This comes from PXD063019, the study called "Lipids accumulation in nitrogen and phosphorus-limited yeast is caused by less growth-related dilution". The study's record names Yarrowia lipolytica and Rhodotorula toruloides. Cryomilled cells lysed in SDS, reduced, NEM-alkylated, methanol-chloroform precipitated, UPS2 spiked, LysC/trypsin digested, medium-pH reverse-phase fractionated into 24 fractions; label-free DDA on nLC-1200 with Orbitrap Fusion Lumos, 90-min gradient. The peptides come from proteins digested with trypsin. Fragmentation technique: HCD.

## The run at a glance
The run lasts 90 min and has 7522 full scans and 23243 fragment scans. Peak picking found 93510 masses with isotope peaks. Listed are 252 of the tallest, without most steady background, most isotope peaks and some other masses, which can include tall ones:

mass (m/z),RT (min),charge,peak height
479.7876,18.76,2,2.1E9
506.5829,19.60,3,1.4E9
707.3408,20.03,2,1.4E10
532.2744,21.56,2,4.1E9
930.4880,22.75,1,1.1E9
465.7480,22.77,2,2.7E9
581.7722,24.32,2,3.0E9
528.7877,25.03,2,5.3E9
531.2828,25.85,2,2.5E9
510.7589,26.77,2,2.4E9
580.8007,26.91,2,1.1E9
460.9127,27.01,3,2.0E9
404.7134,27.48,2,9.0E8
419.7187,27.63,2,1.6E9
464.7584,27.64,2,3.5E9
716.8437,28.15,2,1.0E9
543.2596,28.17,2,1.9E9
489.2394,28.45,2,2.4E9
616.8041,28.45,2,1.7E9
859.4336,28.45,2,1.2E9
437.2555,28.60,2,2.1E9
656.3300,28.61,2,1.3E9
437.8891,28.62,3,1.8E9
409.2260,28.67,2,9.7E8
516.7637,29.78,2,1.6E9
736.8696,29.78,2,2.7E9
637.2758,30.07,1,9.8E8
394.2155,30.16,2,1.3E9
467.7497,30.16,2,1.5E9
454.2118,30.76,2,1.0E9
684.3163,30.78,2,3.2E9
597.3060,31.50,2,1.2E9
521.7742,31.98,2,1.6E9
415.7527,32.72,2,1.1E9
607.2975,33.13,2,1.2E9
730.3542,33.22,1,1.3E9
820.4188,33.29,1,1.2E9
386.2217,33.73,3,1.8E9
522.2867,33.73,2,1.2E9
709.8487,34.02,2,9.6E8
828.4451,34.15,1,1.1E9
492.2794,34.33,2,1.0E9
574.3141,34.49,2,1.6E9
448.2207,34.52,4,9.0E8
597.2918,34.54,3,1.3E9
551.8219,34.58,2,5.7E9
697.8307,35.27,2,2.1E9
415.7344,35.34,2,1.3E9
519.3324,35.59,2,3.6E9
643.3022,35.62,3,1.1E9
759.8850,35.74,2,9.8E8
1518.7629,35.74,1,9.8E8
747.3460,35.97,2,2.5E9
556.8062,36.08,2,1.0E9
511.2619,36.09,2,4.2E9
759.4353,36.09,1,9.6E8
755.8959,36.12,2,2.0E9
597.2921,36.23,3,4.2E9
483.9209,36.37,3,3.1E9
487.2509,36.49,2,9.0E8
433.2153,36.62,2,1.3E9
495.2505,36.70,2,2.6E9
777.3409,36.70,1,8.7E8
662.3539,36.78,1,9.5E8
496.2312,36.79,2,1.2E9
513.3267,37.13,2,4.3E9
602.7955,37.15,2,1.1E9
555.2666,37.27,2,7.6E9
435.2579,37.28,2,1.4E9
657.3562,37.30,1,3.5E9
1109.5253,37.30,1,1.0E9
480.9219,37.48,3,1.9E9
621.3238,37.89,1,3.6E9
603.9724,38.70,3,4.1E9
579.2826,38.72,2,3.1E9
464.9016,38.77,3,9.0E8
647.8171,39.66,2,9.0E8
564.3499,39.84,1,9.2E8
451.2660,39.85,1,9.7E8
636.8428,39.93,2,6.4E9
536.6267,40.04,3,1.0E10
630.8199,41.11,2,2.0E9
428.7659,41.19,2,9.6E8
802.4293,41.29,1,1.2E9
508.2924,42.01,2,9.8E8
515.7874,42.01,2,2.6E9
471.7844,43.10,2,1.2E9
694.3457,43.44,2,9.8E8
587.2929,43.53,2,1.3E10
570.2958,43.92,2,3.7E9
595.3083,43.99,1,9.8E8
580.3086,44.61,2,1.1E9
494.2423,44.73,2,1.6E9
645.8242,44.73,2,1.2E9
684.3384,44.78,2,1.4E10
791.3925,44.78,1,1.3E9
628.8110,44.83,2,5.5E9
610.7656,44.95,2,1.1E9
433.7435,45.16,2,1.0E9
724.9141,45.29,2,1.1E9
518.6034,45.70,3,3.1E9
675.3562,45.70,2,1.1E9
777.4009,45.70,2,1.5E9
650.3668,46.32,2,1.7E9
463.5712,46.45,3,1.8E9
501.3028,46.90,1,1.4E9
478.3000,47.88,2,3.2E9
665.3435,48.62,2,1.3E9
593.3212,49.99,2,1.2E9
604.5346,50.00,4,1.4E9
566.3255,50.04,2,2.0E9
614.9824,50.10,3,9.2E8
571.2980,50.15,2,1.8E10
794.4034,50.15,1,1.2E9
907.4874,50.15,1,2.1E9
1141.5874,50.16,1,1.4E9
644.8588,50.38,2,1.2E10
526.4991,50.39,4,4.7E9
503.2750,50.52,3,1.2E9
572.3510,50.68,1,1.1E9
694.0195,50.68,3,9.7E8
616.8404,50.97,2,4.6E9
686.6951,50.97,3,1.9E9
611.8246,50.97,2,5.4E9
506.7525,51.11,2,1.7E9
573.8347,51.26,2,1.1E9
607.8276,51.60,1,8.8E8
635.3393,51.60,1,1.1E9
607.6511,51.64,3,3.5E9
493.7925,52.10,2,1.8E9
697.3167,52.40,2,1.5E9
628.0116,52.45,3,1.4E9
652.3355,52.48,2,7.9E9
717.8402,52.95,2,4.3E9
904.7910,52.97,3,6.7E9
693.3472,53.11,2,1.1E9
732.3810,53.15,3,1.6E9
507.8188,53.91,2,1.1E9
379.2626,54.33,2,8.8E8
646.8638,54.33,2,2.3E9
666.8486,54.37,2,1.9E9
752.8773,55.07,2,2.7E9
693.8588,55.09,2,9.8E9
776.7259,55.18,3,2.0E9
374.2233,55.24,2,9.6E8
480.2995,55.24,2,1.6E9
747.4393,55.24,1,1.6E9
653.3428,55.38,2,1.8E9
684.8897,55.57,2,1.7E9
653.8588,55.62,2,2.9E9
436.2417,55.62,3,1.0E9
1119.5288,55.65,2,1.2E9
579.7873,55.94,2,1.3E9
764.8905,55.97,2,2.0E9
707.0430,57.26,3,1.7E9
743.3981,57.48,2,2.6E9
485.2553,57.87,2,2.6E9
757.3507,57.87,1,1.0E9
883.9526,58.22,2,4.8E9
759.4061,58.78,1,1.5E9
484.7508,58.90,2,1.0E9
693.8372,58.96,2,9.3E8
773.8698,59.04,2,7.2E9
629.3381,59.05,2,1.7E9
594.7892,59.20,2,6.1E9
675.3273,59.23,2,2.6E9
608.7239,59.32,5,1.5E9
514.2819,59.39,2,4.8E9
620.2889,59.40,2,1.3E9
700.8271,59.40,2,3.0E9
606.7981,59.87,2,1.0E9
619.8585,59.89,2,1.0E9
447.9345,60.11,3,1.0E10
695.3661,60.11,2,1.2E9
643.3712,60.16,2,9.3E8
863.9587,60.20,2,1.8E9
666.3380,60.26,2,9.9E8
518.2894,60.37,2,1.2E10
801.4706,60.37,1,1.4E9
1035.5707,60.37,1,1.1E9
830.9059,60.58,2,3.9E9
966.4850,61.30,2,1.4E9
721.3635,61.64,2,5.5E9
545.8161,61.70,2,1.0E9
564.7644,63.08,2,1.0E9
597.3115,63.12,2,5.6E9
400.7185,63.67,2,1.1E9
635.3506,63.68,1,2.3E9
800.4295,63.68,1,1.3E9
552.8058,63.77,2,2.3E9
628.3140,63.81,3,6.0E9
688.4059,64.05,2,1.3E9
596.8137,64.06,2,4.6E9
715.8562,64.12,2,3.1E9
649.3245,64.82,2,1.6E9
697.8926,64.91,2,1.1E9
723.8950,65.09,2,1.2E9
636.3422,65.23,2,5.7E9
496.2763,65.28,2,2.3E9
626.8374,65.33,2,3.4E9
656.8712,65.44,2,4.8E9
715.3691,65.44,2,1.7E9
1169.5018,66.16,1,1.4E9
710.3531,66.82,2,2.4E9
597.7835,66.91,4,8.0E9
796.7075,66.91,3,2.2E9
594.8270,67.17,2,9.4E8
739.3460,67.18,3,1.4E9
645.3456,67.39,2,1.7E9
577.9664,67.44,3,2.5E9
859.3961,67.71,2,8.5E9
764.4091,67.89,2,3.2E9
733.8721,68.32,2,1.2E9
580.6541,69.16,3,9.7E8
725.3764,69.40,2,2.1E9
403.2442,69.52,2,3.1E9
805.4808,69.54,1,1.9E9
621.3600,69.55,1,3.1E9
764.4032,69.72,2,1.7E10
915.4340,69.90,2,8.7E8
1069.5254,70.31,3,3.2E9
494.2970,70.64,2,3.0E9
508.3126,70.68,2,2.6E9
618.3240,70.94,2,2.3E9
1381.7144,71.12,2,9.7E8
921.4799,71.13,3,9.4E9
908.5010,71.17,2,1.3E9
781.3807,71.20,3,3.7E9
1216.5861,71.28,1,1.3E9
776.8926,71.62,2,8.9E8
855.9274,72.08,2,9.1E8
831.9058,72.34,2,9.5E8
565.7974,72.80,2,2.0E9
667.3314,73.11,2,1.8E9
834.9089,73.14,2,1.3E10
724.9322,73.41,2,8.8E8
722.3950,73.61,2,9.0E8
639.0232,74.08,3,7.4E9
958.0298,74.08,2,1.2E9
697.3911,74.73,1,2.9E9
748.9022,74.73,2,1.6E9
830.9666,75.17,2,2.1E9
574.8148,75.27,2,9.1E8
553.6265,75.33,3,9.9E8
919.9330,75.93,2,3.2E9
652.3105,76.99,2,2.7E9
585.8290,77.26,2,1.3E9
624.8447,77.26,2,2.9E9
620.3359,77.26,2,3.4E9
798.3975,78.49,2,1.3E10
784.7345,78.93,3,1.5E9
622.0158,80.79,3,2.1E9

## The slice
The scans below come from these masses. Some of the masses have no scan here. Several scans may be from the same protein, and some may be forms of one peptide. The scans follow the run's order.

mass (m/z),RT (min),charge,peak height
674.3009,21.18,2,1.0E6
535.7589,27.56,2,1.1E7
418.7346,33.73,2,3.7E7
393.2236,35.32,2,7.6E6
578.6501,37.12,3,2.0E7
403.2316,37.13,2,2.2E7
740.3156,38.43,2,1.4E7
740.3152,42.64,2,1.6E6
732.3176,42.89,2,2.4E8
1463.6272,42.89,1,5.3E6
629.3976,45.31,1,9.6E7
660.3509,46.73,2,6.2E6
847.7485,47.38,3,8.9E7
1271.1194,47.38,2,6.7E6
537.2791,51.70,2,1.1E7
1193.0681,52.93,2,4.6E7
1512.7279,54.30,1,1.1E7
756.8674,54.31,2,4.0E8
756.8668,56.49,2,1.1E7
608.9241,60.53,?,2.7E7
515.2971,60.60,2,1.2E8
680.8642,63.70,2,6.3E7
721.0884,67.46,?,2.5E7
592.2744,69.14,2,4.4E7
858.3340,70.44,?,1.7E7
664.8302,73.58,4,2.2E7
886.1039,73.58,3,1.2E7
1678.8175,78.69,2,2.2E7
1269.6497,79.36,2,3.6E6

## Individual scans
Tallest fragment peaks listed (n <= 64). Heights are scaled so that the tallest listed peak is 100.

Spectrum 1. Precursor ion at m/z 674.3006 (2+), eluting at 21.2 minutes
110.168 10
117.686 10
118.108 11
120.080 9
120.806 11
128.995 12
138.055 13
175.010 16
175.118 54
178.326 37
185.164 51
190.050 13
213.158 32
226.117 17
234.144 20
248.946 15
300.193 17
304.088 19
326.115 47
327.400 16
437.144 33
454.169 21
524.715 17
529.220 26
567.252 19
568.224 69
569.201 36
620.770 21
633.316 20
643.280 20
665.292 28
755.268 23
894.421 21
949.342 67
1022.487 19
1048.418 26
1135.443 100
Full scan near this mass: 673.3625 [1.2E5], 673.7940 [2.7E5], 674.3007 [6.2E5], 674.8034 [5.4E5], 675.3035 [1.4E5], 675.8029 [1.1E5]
Shortlist:
1) IVSVGHGEDQC[Trioxidation]R, highly likely
Source protein: BY PROTMAP: gi|472588286|gb|EMS25758.1| nucleoporin Pom152 [Rhodosporidium toruloides NP11] gi|647396073|emb|CDR38095.1| RHTO0S03e03422g1_1 [Rhodosporidium toruloides] (FGENESH: predicted gene_8.175, A0A0K3CFG7)
Fragment matches: y1 (175.118); a2 (185.164); b2 (213.158); b3 (300.193); y2 (326.115); y3-NH3 (437.144); y3 (454.169); y9 2+ (524.715); y10 2+ (568.224); y4 (569.201); p-H2O 2+ (665.292); y6 (755.268); b9 (894.421); y8 (949.342); b10 (1022.487); y9 (1048.418); y10 (1135.443)

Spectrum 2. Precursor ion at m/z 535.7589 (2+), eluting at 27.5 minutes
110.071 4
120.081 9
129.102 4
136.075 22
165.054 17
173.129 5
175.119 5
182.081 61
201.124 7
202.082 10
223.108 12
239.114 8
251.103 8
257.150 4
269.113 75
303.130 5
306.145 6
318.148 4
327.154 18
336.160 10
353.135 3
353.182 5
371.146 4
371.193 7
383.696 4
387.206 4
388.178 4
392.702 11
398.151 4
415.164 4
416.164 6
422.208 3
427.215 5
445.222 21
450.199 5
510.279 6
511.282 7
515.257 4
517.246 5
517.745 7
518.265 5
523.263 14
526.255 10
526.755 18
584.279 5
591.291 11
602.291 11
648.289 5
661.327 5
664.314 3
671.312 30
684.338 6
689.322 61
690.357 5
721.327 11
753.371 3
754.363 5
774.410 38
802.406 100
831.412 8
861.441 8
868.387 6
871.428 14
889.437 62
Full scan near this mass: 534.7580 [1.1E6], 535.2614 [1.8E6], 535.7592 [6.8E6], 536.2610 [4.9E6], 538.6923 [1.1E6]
Shortlist:
1) RSPSSSSLSY, almost certain
Source protein: Proteophosphoglycan ppg4 (AAT19DRAFT_11523, A0A2S9ZX09)
Fragment matches: imm Y (136.075); internal SL-CO (173.129); y1 (182.081); internal SL (201.124); y2-H2O (251.103); y2 (269.113); b7-H2O 2+ (336.160); b8-H2O 2+ (392.702); b9 2+ (445.222); b5 (515.257); p-H2O 2+ (526.755); b6-H2O (584.279); b6 (602.291); a7 (661.327); b7-H2O (671.312); b7 (689.322); a8 (774.410); b8 (802.406); a9 (861.441); b9-H2O (871.428); b9 (889.437)

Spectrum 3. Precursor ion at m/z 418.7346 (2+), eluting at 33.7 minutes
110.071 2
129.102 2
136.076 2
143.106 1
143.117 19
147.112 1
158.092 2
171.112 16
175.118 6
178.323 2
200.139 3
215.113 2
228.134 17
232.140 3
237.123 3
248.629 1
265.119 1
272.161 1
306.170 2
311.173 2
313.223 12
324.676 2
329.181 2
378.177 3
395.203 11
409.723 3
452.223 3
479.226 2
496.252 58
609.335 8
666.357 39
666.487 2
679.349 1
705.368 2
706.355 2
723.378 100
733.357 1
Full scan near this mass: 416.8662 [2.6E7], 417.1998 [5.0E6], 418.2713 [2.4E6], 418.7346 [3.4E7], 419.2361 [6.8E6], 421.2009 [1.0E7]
Shortlist:
1) LGGITYGR, almost certain
Source protein: FGENESH: predicted gene_2.382 protein (FGENESH: predicted gene_2.382, A0A0K3C9N9)
Fragment matches: imm Y (136.076); a2 (143.117); y1-NH3 (158.092); b2 (171.112); y1 (175.118); a3 (200.139); y2-NH3 (215.113); b3 (228.134); y2 (232.140); internal TY-CO (237.123); y4 2+ (248.629); internal TY (265.119); internal GIT (272.161); y6-H2O 2+ (324.676); internal GGIT (329.181); y3-NH3 (378.177); y3 (395.203); y4-NH3 (479.226); y4 (496.252); y5 (609.335); y6 (666.357); y7-H2O (705.368); y7-NH3 (706.355); y7 (723.378)

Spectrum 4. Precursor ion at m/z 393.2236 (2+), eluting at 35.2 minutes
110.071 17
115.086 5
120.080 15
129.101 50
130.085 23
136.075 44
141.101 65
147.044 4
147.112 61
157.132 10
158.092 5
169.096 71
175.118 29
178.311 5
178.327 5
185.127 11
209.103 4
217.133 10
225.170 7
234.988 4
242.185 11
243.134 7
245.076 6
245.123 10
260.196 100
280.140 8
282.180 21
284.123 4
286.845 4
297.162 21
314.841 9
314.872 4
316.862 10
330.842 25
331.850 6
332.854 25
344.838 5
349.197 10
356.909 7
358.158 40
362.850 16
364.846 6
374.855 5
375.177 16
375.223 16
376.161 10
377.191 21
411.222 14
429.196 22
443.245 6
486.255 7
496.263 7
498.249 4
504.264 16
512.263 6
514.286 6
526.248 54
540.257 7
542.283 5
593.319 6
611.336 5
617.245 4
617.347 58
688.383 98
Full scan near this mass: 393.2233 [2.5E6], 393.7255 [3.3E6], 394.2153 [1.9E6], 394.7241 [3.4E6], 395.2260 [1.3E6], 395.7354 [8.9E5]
Shortlist:
1) PALEDLK, almost certain
Source protein: Anaphase-promoting complex subunit 2 (Rt10032_c05g2473, A0A511KEV0)
Fragment matches: y1-H2O (129.101); y1-NH3 (130.085); a2 (141.101); y1 (147.112); internal AL-CO (157.132); b2 (169.096); internal AL (185.127); y2-H2O (242.185); internal LE (243.134); internal ED (245.076); y2 (260.196); b3 (282.180); internal LED (358.158); y3 (375.223); b4 (411.222); internal ALED (429.196); y4-H2O (486.255); y4 (504.264); b5 (526.248); y5 (617.347); y6 (688.383)

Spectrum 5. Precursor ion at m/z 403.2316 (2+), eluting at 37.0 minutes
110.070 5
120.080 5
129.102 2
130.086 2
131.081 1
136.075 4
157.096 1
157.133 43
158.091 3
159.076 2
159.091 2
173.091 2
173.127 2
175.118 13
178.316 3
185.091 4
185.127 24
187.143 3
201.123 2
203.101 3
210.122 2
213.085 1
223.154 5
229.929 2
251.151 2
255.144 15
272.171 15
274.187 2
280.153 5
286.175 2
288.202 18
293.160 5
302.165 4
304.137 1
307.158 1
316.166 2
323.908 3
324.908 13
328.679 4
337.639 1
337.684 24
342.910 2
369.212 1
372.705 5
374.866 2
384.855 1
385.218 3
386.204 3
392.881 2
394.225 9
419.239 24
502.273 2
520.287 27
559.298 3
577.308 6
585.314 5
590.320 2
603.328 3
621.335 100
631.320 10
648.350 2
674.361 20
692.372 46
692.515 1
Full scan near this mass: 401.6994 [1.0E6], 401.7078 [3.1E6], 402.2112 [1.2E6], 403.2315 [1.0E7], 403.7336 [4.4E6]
Shortlist:
1) LATTFPR, highly likely
Source protein: BY PROTMAP: gi|647394599|emb|CDR35830.1| RHTO0S01e08042g1_1 [Rhodosporidium toruloides] (FGENESH: predicted gene_10.5, A0A0K3CKV0)
Fragment matches: imm F (120.080); a2 (157.133); y1-NH3 (158.091); internal AT (173.091); y1 (175.118); internal TT-H2O (185.091); b2 (185.127); internal TT (203.101); y2-NH3 (255.144); y2 (272.171); b3 (286.175); y5-H2O 2+ (302.165); y6-H2O 2+ (337.684); b4-H2O (369.212); p-H2O 2+ (394.225); y3 (419.239); y4-H2O (502.273); y4 (520.287); y5-H2O (603.328); y5 (621.335); y6-H2O (674.361); y6 (692.372)

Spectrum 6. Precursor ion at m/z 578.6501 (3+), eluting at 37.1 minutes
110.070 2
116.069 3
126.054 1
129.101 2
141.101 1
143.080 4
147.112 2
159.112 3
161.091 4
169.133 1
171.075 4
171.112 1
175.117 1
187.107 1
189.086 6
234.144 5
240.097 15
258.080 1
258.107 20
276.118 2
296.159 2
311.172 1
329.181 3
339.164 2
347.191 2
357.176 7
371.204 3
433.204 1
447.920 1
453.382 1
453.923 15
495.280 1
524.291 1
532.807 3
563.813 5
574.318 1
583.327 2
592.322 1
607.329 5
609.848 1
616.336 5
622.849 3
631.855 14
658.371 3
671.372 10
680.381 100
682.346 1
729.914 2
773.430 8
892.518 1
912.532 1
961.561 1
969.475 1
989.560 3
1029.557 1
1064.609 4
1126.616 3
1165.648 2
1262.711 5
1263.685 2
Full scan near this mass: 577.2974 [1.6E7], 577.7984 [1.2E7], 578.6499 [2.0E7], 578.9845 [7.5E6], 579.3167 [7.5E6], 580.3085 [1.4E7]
Shortlist:
1) STSVPPTPVRPMIHSK, almost certain
Source protein: Translation initiation factor eIF2B subunit alpha (FGENESH: predicted gene_7.448, A0A0K3CHT7)
Fragment matches: imm H (110.070); y1-H2O (129.101); y1 (147.112); internal SV-CO (159.112); a2 (161.091); b2-H2O (171.075); internal SV (187.107); b2 (189.086); y2 (234.144); b3-H2O (258.107); b3 (276.118); internal PPT (296.159); b4-H2O (357.176); y3 (371.204); y9-NH3 2+ (524.291); y9 2+ (532.807); y10-H2O 2+ (574.318); y10 2+ (583.327); y11-H2O 2+ (622.849); y11 2+ (631.855); y12-H2O 2+ (671.372); y12 2+ (680.381); y13 2+ (729.914); y14 2+ (773.430); y9 (1064.609); y10 (1165.648); y11 (1262.711)

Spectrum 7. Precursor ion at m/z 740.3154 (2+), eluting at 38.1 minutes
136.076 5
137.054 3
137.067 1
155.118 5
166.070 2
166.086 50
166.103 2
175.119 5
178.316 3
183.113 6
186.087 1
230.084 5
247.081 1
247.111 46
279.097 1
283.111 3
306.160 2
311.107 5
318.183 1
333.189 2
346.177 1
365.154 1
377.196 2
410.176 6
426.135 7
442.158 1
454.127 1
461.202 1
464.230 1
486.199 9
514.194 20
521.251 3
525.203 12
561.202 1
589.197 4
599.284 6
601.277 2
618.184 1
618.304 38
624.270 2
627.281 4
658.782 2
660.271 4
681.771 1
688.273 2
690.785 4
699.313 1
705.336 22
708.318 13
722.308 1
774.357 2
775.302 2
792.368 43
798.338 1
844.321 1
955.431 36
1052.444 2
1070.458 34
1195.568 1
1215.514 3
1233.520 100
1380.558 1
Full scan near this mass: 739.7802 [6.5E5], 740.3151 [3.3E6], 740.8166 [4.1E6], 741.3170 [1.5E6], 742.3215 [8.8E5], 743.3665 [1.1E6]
Shortlist:
1) VM[Oxidation]YDYSSPGSAMR, almost certain
Source protein: Proteophosphoglycan ppg4 (AAT19DRAFT_11523, A0A2S9ZX09)
Fragment matches: imm Y (136.076); y1 (175.119); b2-CH4SO (183.113); b2 (247.111); internal YD (279.097); internal M[Oxidation]Y-CO (283.111); y2 (306.160); internal M[Oxidation]Y (311.107); b3-CH4SO (346.177); y3 (377.196); b3 (410.176); internal M[Oxidation]YD (426.135); b4-CH4SO (461.202); y4 (464.230); y5 (521.251); b4 (525.203); internal M[Oxidation]YDY (589.197); y6-NH3 (601.277); y6 (618.304); b5-CH4SO (624.270); y12-CH4SO 2+ (658.782); a5 (660.271); y12-H2O 2+ (681.771); b5 (688.273); y12 2+ (690.785); y7 (705.336); p-CH4SO 2+ (708.318); y8-H2O (774.357); b6 (775.302); y8 (792.368); b7-H2O (844.321); y9 (955.431); y10-H2O (1052.444); y10 (1070.458); y11-H2O (1215.514); y11 (1233.520); y12 (1380.558)

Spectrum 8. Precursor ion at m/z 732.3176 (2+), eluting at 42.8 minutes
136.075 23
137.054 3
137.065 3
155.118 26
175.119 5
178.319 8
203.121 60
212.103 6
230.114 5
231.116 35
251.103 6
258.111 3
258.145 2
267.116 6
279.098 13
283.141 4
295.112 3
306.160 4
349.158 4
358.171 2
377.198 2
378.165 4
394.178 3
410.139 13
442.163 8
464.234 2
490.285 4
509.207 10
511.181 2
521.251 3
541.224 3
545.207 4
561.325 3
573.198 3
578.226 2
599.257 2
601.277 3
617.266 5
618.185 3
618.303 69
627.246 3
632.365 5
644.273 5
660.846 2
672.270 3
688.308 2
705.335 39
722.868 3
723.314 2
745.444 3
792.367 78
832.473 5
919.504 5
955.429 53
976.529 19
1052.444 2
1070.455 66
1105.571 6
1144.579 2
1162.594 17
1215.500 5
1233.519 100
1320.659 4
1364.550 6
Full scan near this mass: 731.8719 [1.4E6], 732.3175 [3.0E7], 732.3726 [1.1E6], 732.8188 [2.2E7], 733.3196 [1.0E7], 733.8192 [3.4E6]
Relative to scan 7, this peptide measures about 16.00 Da lighter. The peaks in common include scan 7's y3, y5, y6, y7, y8, y9, y10 and y11. Moved by the same mass: scan 7's b2 to 231.116, b3 to 394.178, b4 to 509.207, b5 to 672.270, y12 to 1364.550.
Shortlist:
1) VMYDYSSPGSAMR, almost certain
Source protein: Proteophosphoglycan ppg4 (AAT19DRAFT_11523, A0A2S9ZX09)
Fragment matches: imm Y (136.075); y1 (175.119); a2 (203.121); b2 (231.116); internal YS (251.103); internal MY-CO (267.116); internal YD (279.098); internal MY (295.112); y2 (306.160); y3 (377.198); b3 (394.178); internal MYD (410.139); internal YDY (442.163); b4 (509.207); y5 (521.251); internal MYDY (573.198); y6-NH3 (601.277); y11 2+ (617.266); y6 (618.303); a5 (644.273); b5 (672.270); y7-NH3 (688.308); y7 (705.335); p-H2O 2+ (723.314); y8 (792.367); y9 (955.429); y10-H2O (1052.444); y10 (1070.455); y11-H2O (1215.500); y11 (1233.519); y12 (1364.550)

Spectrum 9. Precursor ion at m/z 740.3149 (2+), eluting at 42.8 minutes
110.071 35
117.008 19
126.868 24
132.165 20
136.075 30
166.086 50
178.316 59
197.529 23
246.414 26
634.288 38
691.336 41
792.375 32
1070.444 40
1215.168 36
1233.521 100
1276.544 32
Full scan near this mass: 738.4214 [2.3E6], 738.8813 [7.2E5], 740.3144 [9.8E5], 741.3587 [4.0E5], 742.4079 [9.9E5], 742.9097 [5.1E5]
Same precursor as scan 7, but 5 min later. Shared peaks include scan 7's y8, y10 and y11.
Shortlist:
1) VM[Oxidation]YDYSSPGSAMR, highly likely
Source protein: Proteophosphoglycan ppg4 (AAT19DRAFT_11523, A0A2S9ZX09)
Fragment matches: imm Y (136.075); y8 (792.375); y10 (1070.444); y11 (1233.521)

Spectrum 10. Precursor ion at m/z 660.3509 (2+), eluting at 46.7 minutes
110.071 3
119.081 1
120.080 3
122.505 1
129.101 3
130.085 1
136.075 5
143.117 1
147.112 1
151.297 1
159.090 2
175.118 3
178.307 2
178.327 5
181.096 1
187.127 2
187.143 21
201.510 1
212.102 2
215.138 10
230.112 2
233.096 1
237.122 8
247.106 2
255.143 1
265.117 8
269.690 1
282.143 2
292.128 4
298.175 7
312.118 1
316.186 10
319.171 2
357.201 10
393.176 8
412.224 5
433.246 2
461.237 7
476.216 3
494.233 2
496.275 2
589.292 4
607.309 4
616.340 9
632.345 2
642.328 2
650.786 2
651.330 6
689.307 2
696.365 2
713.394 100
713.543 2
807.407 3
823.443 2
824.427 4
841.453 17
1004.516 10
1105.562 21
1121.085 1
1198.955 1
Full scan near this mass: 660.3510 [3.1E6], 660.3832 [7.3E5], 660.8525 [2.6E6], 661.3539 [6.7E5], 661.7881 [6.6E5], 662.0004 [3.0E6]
Shortlist:
1) TITYQPPSISGR, almost certain
Source protein: BY PROTMAP: gi|472588286|gb|EMS25758.1| nucleoporin Pom152 [Rhodosporidium toruloides NP11] gi|647396073|emb|CDR38095.1| RHTO0S03e03422g1_1 [Rhodosporidium toruloides] (FGENESH: predicted gene_8.175, A0A0K3CFG7)
Fragment matches: imm Y (136.075); y1 (175.118); a2 (187.143); b2 (215.138); internal TY-CO (237.122); internal TY-H2O (247.106); internal TY (265.117); internal PPS (282.143); internal YQ (292.128); b3-H2O (298.175); b3 (316.186); y3 (319.171); y7 2+ (357.201); internal TYQ (393.176); y8-H2O 2+ (412.224); b4-H2O (461.237); b5-H2O (589.292); b5 (607.309); y6 (616.340); y7-NH3 (696.365); y7 (713.394); y8-H2O (823.443); y8-NH3 (824.427); y8 (841.453); y9 (1004.516); y10 (1105.562)

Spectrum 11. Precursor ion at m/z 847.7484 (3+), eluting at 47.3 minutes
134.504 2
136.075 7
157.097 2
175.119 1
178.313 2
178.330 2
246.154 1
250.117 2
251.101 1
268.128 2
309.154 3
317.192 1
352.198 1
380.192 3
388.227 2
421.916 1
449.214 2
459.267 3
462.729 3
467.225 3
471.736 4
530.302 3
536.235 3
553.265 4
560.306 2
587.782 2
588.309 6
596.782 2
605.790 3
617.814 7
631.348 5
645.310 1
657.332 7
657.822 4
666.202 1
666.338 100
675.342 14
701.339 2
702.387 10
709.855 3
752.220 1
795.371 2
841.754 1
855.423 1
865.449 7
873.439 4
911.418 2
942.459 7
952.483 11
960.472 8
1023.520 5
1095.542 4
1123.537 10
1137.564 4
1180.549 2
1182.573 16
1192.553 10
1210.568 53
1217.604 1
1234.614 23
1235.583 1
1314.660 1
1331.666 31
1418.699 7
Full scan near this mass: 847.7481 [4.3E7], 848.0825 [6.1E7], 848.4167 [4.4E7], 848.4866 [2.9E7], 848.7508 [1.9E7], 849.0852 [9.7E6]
Shortlist:
1) RGSSSISPTSYSPPNASYATAAAAAR, almost certain
Source protein: Proteophosphoglycan ppg4 (AAT19DRAFT_11523, A0A2S9ZX09)
Fragment matches: imm Y (136.075); y1 (175.119); y2 (246.154); internal SY (251.101); internal PPN (309.154); y3 (317.192); internal PPNA (380.192); y4 (388.227); y5 (459.267); internal PPNAS (467.225); b10-H2O 2+ (471.736); y6 (530.302); internal PTSYS (536.235); b11-H2O 2+ (553.265); b6 (588.309); b12-H2O 2+ (596.782); b12 2+ (605.790); y13 2+ (617.814); y7 (631.348); b13-H2O 2+ (645.310); b7-H2O (657.332); y14-NH3 2+ (657.822); y14 2+ (666.338); b7 (675.342); y15-NH3 2+ (701.339); y8 (702.387); y15 2+ (709.855); b16 2+ (795.371); p-H2O 3+ (841.754); b9-H2O (855.423); y9 (865.449); b9 (873.439); b18-H2O 2+ (911.418); b10-H2O (942.459); y10 (952.483); b10 (960.472); y11 (1023.520); a11 (1095.542); b11 (1123.537); y12 (1137.564); a12 (1182.573); b12-H2O (1192.553); b12 (1210.568); y13 (1234.614); y14 (1331.666); y15 (1418.699)

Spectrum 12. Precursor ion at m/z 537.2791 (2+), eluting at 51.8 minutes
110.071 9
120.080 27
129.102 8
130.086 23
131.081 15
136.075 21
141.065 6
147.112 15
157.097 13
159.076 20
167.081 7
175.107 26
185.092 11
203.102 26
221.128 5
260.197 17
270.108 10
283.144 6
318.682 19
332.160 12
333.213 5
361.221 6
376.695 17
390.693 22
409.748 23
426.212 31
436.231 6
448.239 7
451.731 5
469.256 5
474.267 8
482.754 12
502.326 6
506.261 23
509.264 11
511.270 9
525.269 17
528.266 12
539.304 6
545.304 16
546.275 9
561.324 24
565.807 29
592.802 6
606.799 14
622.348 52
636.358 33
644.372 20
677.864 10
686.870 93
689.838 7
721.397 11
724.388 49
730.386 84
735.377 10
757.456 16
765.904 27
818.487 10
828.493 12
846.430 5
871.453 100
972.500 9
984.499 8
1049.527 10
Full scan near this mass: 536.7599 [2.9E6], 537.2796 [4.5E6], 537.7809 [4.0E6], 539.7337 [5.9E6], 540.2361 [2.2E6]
Shortlist:
1) TTFYLDSVK, almost certain
Source protein: BY PROTMAP: gi|472588286|gb|EMS25758.1| nucleoporin Pom152 [Rhodosporidium toruloides NP11] gi|647396073|emb|CDR38095.1| RHTO0S03e03422g1_1 [Rhodosporidium toruloides] (FGENESH: predicted gene_8.175, A0A0K3CFG7)
Fragment matches: imm F (120.080); y1-H2O (129.102); y1-NH3 (130.086); imm Y (136.075); y1 (147.112); a2 (175.107); b2-H2O (185.092); b2 (203.102); b3-H2O (332.160); y3 (333.213); y7 2+ (436.231); y4 (448.239); internal TFYL (525.269); y5 (561.324); y6 (724.388); y7 (871.453); y8 (972.500)

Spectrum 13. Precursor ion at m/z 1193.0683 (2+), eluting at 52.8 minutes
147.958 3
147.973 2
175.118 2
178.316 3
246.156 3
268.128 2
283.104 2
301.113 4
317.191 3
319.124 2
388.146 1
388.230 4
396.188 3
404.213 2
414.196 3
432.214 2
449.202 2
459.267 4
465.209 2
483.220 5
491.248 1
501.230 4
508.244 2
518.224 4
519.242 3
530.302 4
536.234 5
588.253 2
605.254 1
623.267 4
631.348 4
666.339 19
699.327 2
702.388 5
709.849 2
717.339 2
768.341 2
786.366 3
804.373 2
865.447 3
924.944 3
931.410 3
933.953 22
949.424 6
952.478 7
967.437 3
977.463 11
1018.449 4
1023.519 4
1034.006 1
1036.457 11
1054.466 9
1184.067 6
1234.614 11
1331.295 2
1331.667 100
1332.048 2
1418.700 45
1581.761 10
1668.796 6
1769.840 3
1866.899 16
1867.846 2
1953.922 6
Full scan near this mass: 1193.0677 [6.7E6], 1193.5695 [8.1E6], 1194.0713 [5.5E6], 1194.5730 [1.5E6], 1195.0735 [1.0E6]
Compared with scan 11, this peptide measures about 156.10 Da lighter. Recurring here: scan 11's y9, y10, y11, y13, y14, y14 2+, y15 and y15 2+. Moved by the same mass: that scan's b6 to 432.214 (b5 here), b7 to 519.242 (b6 here), b9 to 717.339 (b8 here), b10 to 804.373 (b9 here), b11 to 967.437 (b10 here).
Shortlist:
1) GSSSISPTSYSPPNASYATAAAAAR, almost certain
Source protein: Proteophosphoglycan ppg4 (AAT19DRAFT_11523, A0A2S9ZX09)
Fragment matches: y1 (175.118); y2 (246.156); b4-H2O (301.113); y3 (317.191); b4 (319.124); y4 (388.230); internal SPPN (396.188); a5 (404.213); b5-H2O (414.196); b5 (432.214); internal PTSY (449.202); y5 (459.267); a6 (491.248); b6-H2O (501.230); b6 (519.242); y6 (530.302); internal PTSYS (536.234); y7 (631.348); y14 2+ (666.339); b8-H2O (699.327); y8 (702.388); y15 2+ (709.849); b8 (717.339); b9-H2O (786.366); b9 (804.373); y9 (865.447); y19-H2O 2+ (924.944); y19 2+ (933.953); b10-H2O (949.424); y10 (952.478); b10 (967.437); y20 2+ (977.463); y11 (1023.519); y21 2+ (1034.006); b11-H2O (1036.457); b11 (1054.466); p-H2O 2+ (1184.067); y13 (1234.614); y14 (1331.667); y15 (1418.700); y16 (1581.761); y17 (1668.796); y18 (1769.840); y19 (1866.899); y20 (1953.922)

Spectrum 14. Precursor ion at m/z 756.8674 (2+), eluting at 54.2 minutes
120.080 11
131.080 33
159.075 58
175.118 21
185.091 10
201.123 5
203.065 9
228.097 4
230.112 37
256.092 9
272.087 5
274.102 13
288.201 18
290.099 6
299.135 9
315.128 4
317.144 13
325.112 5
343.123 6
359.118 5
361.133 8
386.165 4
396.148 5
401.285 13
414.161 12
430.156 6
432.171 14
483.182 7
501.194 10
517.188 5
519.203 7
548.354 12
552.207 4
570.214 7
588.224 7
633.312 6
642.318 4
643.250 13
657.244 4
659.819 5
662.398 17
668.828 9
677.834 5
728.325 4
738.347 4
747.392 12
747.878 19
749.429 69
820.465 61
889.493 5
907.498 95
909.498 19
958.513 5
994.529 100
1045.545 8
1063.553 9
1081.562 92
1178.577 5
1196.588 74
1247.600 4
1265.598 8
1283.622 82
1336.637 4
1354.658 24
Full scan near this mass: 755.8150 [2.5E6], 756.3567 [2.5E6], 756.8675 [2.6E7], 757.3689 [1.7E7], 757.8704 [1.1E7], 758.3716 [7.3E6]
Shortlist:
1) SAASDSSSASNFLLR, almost certain
Source protein: Proteophosphoglycan ppg4 (AAT19DRAFT_11523, A0A2S9ZX09)
Fragment matches: imm F (120.080); a2 (131.080); b2 (159.075); y1 (175.118); internal SD (203.065); b3 (230.112); internal ASD-H2O (256.092); internal SDS-H2O (272.087); internal ASD (274.102); y2 (288.201); internal SDS (290.099); b4-H2O (299.135); b4 (317.144); internal ASDS (361.133); y3 (401.285); b5-H2O (414.161); b5 (432.171); b6-H2O (501.194); b6 (519.203); y4 (548.354); b7-H2O (588.224); y12-H2O 2+ (633.312); y12 2+ (642.318); y5 (662.398); y13-H2O 2+ (668.828); y13 2+ (677.834); y6 (749.429); y7 (820.465); y8-H2O (889.493); y8 (907.498); y9 (994.529); y10-H2O (1063.553); y10 (1081.562); y11-H2O (1178.577); y11 (1196.588); y12-H2O (1265.598); y12 (1283.622); y13-H2O (1336.637); y13 (1354.658)

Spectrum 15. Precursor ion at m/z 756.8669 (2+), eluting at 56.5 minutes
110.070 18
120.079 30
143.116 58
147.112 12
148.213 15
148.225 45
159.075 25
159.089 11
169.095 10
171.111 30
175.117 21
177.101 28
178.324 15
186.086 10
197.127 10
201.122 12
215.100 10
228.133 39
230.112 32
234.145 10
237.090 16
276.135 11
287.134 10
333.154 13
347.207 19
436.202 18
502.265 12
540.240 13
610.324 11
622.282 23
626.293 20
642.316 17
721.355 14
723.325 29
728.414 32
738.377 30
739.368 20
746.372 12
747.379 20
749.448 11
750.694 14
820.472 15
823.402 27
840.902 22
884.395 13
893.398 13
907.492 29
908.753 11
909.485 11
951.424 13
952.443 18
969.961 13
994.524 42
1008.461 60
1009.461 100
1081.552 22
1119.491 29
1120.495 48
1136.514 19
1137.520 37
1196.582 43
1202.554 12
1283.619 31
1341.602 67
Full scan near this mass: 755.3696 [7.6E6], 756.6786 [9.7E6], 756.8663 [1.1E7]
The same precursor as scan 14, but 2 min later. Shared peaks include that scan's b3, y1, y8, y9, y10, y11, y12 and y12 2+.
Shortlist:
1) SAASDSSSASNFLLR, almost certain
Source protein: Proteophosphoglycan ppg4 (AAT19DRAFT_11523, A0A2S9ZX09)
Fragment matches: imm F (120.079); b2 (159.075); y1 (175.117); b3 (230.112); y12 2+ (642.316); y8 (907.492); y9 (994.524); y10 (1081.552); y11 (1196.582); y12 (1283.619)

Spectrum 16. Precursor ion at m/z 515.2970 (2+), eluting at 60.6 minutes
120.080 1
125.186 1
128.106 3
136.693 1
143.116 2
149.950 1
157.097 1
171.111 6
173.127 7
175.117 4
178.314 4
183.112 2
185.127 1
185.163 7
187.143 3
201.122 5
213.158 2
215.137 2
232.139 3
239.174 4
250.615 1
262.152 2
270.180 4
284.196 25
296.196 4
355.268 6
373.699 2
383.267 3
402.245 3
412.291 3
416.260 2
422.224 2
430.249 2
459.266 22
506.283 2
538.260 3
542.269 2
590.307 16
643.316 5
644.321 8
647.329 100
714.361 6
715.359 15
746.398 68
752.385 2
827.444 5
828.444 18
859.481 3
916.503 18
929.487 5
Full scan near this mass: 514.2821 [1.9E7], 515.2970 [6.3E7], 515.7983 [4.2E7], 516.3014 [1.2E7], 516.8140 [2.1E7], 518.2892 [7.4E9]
Shortlist:
1) LGIVGMGGIGR, almost certain
Source protein: 2-hydroxyacid dehydrogenase (AAT19DRAFT_12051, A0A2T0AF63)
Fragment matches: a2 (143.116); internal VG (157.097); b2 (171.111); y1 (175.117); internal IV-CO (185.163); internal IV (213.158); y2 (232.139); internal GIV (270.180); b3 (284.196); a4 (355.268); y8 2+ (373.699); b4 (383.267); y4 (402.245); y9 2+ (430.249); y5 (459.266); p-H2O 2+ (506.283); y6 (590.307); y7 (647.329); y8 (746.398); y9 (859.481); y10 (916.503)

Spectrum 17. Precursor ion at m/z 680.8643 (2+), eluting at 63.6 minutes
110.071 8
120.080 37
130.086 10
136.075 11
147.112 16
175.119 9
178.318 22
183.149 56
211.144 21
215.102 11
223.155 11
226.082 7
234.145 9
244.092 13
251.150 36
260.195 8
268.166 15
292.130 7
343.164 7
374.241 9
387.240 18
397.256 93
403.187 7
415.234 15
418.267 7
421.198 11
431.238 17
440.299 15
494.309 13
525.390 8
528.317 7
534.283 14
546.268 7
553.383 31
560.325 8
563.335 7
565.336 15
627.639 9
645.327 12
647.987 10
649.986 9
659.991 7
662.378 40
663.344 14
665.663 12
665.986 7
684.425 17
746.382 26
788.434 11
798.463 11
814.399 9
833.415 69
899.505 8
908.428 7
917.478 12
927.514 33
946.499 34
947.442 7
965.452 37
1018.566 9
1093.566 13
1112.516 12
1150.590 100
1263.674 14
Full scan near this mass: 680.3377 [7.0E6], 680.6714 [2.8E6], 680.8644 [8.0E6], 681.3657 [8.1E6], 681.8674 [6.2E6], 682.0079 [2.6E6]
Shortlist:
1) PIGFLSTVDAQGR, almost certain
Source protein: FGENESH: predicted gene_2.382 protein (FGENESH: predicted gene_2.382, A0A0K3C9N9)
Fragment matches: imm F (120.080); y1 (175.119); a2 (183.149); b2 (211.144); b3 (268.166); a4 (387.240); b4 (415.234); y4 (431.238); b5 (528.317); y5 (546.268); y6 (645.327); y7 (746.382); y8 (833.415); y9 (946.499); y10 (1093.566); y11 (1150.590); y12 (1263.674)

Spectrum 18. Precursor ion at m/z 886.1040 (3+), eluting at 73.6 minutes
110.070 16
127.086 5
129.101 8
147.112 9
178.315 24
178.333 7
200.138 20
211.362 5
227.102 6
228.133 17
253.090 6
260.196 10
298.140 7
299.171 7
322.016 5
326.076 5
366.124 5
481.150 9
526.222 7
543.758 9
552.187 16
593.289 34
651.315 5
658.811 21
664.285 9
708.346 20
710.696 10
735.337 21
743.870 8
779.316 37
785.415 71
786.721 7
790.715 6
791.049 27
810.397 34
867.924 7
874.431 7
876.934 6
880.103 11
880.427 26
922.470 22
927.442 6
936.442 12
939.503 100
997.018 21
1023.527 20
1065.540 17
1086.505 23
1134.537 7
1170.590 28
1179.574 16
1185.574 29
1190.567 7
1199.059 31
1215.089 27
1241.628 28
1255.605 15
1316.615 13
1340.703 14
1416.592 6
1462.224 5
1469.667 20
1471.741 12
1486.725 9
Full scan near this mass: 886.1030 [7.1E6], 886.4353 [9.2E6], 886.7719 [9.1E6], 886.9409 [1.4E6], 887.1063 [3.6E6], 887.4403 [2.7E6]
Shortlist:
1) NIAC[Nethylmaleimide]HDPPIVMVAFTHPNGQELK, almost certain
Source protein: FGENESH: predicted gene_2.382 protein (FGENESH: predicted gene_2.382, A0A0K3C9N9)
Fragment matches: imm H (110.070); y1-H2O (129.101); y1 (147.112); a2 (200.138); b2 (228.133); y2 (260.196); b3 (299.171); internal C[Nethylmaleimide]H (366.124); internal C[Nethylmaleimide]HD (481.150); internal PNGQE (526.222); b9 2+ (543.758); internal AC[Nethylmaleimide]HD (552.187); b10 2+ (593.289); b11 2+ (658.811); b5 (664.285); b12 2+ (708.346); b13 2+ (743.870); b6 (779.316); y7 (785.415); y20 3+ (786.721); y21 3+ (810.397); b15 2+ (867.924); p-H2O 3+ (880.103); p-NH3 3+ (880.427); y8 (922.470); b16-H2O 2+ (927.442); b16 2+ (936.442); y17 2+ (939.503); y18 2+ (997.018); y9 (1023.527); y19 2+ (1065.540); b9 (1086.505); b20 2+ (1134.537); y10 (1170.590); y20 2+ (1179.574); b10 (1185.574); b21 2+ (1199.059); y21 2+ (1215.089); y11 (1241.628); b22 2+ (1255.605); b11 (1316.615); y12 (1340.703); y13 (1471.741); b13 (1486.725)

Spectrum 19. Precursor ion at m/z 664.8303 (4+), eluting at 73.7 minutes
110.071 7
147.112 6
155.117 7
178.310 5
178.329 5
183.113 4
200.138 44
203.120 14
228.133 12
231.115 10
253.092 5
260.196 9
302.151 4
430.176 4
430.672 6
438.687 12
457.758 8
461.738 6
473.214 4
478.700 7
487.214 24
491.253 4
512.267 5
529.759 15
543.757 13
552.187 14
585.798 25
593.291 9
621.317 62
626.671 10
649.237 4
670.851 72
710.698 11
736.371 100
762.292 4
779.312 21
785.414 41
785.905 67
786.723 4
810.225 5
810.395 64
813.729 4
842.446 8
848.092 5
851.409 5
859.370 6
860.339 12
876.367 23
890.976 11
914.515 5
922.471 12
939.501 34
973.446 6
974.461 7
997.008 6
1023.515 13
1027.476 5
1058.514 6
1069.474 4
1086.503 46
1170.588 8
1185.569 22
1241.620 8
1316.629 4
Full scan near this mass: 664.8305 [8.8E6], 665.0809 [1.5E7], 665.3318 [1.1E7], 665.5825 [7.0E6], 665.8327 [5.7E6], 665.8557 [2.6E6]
Same neutral mass as scan 18, in a different charge state and at about the same time. Recurring here: that scan's y8, y9, y10, y11, y17 2+, y18 2+, y20 3+ and y21 3+.
Shortlist:
1) NIAC[Nethylmaleimide]HDPPIVMVAFTHPNGQELK, almost certain
Source protein: FGENESH: predicted gene_2.382 protein (FGENESH: predicted gene_2.382, A0A0K3C9N9)
Fragment matches: imm H (110.071); y1 (147.112); a2 (200.138); internal VM-CO (203.120); b2 (228.133); internal VM (231.115); internal HD (253.092); y2 (260.196); internal MVA (302.151); b7-NH3 2+ (430.176); b7 2+ (438.687); y8 2+ (461.738); b8-NH3 2+ (478.700); b8 2+ (487.214); y13 3+ (491.253); y9 2+ (512.267); b9 2+ (543.757); internal AC[Nethylmaleimide]HD (552.187); y10 2+ (585.798); b10 2+ (593.291); y11 2+ (621.317); y17 3+ (626.671); y12 2+ (670.851); y19 3+ (710.698); y13 2+ (736.371); b6-NH3 (762.292); b6 (779.312); y7 (785.414); y14 2+ (785.905); y20 3+ (786.723); y21 3+ (810.395); y15 2+ (842.446); y22 3+ (848.092); b7 (876.367); y16 2+ (890.976); y8 (922.471); y17 2+ (939.501); y18 2+ (997.008); y9 (1023.515); a9 (1058.514); b9-NH3 (1069.474); b9 (1086.503); y10 (1170.588); b10 (1185.569); y11 (1241.620); b11 (1316.629)

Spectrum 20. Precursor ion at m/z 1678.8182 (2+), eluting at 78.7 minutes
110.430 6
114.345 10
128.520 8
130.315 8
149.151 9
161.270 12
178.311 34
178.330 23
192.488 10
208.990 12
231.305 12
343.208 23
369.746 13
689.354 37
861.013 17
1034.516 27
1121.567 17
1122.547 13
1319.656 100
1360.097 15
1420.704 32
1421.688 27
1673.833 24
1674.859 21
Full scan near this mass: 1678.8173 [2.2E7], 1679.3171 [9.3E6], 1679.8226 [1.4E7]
Shortlist:
1) IVTSSSVDSMGSLGSFGAGPVTPTSPTFGTTSPAR, about even
Source protein: Proteophosphoglycan ppg4 (AAT19DRAFT_11523, A0A2S9ZX09), if the peptide is right
Fragment matches: y3 (343.208); y7 (689.354); y10 (1034.516); y11 (1121.567); y13 (1319.656); y14 (1420.704); y17 (1673.833)

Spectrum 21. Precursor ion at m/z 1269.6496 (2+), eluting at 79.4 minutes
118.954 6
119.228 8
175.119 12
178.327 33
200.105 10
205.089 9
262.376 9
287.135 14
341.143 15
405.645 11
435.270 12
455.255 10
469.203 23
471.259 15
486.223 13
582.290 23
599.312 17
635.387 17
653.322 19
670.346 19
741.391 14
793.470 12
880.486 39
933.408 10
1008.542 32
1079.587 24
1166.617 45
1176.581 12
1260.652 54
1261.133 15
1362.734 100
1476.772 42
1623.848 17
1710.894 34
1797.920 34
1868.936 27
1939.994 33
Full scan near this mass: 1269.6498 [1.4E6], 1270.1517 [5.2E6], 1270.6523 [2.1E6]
Shortlist:
1) QASAQIAASSFNPVSAQSGTSLFLR, almost certain
Source protein: Translation initiation factor eIF2B subunit alpha (FGENESH: predicted gene_7.448, A0A0K3CHT7)
Fragment matches: y1 (175.119); b2 (200.105); b3 (287.135); b4-NH3 (341.143); y3 (435.270); b5-NH3 (469.203); b5 (486.223); b6-NH3 (582.290); b6 (599.312); y5 (635.387); b7-NH3 (653.322); b7 (670.346); b8 (741.391); y7 (793.470); y8 (880.486); y9 (1008.542); y10 (1079.587); y11 (1166.617); b12 (1176.581); p-H2O 2+ (1260.652); p-NH3 2+ (1261.133); y13 (1362.734); y14 (1476.772); y15 (1623.848); y16 (1710.894); y17 (1797.920); y18 (1868.936); y19 (1939.994)

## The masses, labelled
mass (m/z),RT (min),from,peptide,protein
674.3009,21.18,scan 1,IVSVGHGEDQC[Trioxidation]R,BY PROTMAP: gi|472588286|gb|EMS25758.1| nucleoporin Pom152 [Rhodosporidium toruloides NP11] gi|647396073|emb|CDR38095.1| RHTO0S03e03422g1_1 [Rhodosporidium toruloides] (A0A0K3CFG7)
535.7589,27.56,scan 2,RSPSSSSLSY,Proteophosphoglycan ppg4 (A0A2S9ZX09)
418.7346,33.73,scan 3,LGGITYGR,FGENESH: predicted gene_2.382 protein (A0A0K3C9N9)
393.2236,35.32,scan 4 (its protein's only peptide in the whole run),PALEDLK,Anaphase-promoting complex subunit 2 (A0A511KEV0) (rests on one peptide)
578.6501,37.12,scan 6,STSVPPTPVRPMIHSK,Translation initiation factor eIF2B subunit alpha (A0A0K3CHT7)
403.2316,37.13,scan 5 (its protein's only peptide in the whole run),LATTFPR,BY PROTMAP: gi|647394599|emb|CDR35830.1| RHTO0S01e08042g1_1 [Rhodosporidium toruloides] (A0A0K3CKV0) (rests on one peptide)
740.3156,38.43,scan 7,VM[Oxidation]YDYSSPGSAMR,Proteophosphoglycan ppg4 (A0A2S9ZX09)
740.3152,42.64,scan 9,VM[Oxidation]YDYSSPGSAMR,Proteophosphoglycan ppg4 (A0A2S9ZX09)
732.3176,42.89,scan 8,VMYDYSSPGSAMR,Proteophosphoglycan ppg4 (A0A2S9ZX09)
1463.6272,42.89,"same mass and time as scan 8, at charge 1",VMYDYSSPGSAMR,Proteophosphoglycan ppg4 (A0A2S9ZX09)
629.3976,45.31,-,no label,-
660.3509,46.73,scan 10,TITYQPPSISGR,BY PROTMAP: gi|472588286|gb|EMS25758.1| nucleoporin Pom152 [Rhodosporidium toruloides NP11] gi|647396073|emb|CDR38095.1| RHTO0S03e03422g1_1 [Rhodosporidium toruloides] (A0A0K3CFG7)
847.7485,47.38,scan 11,RGSSSISPTSYSPPNASYATAAAAAR,Proteophosphoglycan ppg4 (A0A2S9ZX09)
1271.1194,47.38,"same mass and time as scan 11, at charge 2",RGSSSISPTSYSPPNASYATAAAAAR,Proteophosphoglycan ppg4 (A0A2S9ZX09)
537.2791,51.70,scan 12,TTFYLDSVK,BY PROTMAP: gi|472588286|gb|EMS25758.1| nucleoporin Pom152 [Rhodosporidium toruloides NP11] gi|647396073|emb|CDR38095.1| RHTO0S03e03422g1_1 [Rhodosporidium toruloides] (A0A0K3CFG7)
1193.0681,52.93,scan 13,GSSSISPTSYSPPNASYATAAAAAR,Proteophosphoglycan ppg4 (A0A2S9ZX09)
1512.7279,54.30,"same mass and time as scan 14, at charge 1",SAASDSSSASNFLLR,Proteophosphoglycan ppg4 (A0A2S9ZX09)
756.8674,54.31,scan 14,SAASDSSSASNFLLR,Proteophosphoglycan ppg4 (A0A2S9ZX09)
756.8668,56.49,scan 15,SAASDSSSASNFLLR,Proteophosphoglycan ppg4 (A0A2S9ZX09)
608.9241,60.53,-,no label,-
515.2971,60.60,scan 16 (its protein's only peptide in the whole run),LGIVGMGGIGR,2-hydroxyacid dehydrogenase (A0A2T0AF63) (rests on one peptide)
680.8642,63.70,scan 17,PIGFLSTVDAQGR,FGENESH: predicted gene_2.382 protein (A0A0K3C9N9)
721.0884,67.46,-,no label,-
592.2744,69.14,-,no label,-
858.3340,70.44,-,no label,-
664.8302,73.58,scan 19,NIAC[Nethylmaleimide]HDPPIVMVAFTHPNGQELK,FGENESH: predicted gene_2.382 protein (A0A0K3C9N9)
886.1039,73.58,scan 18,NIAC[Nethylmaleimide]HDPPIVMVAFTHPNGQELK,FGENESH: predicted gene_2.382 protein (A0A0K3C9N9)
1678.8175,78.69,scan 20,IVTSSSVDSMGSLGSFGAGPVTPTSPTFGTTSPAR (uncertain),"Proteophosphoglycan ppg4 (A0A2S9ZX09), if the peptide is right"
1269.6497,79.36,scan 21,QASAQIAASSFNPVSAQSGTSLFLR,Translation initiation factor eIF2B subunit alpha (A0A0K3CHT7)

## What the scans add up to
- Scans 1, 10 and 12: 3 peptides of BY PROTMAP: gi|472588286|gb|EMS25758.1| nucleoporin Pom152 [Rhodosporidium toruloides NP11] gi|647396073|emb|CDR38095.1| RHTO0S03e03422g1_1 [Rhodosporidium toruloides] (FGENESH: predicted gene_8.175, A0A0K3CFG7). These scans cover residues 453-461, 850-861 and 1209-1220 of its 1331 residues.
- Scans 2, 7, 8, 9, 11, 13, 14 and 15: 5 peptides of Proteophosphoglycan ppg4 (AAT19DRAFT_11523, A0A2S9ZX09). These scans cover residues 380-394, 547-559, 800-825 and 1097-1106 of its 1197 residues. Scan 20 may belong here too.
- Scans 3, 17, 18 and 19: 3 peptides of FGENESH: predicted gene_2.382 protein (FGENESH: predicted gene_2.382, A0A0K3C9N9). These scans cover residues 100-112, 122-144 and 261-268 of its 296 residues.
- Scans 6 and 21: 2 peptides of Translation initiation factor eIF2B subunit alpha (FGENESH: predicted gene_7.448, A0A0K3CHT7). These scans cover residues 67-91 and 287-302 of its 353 residues.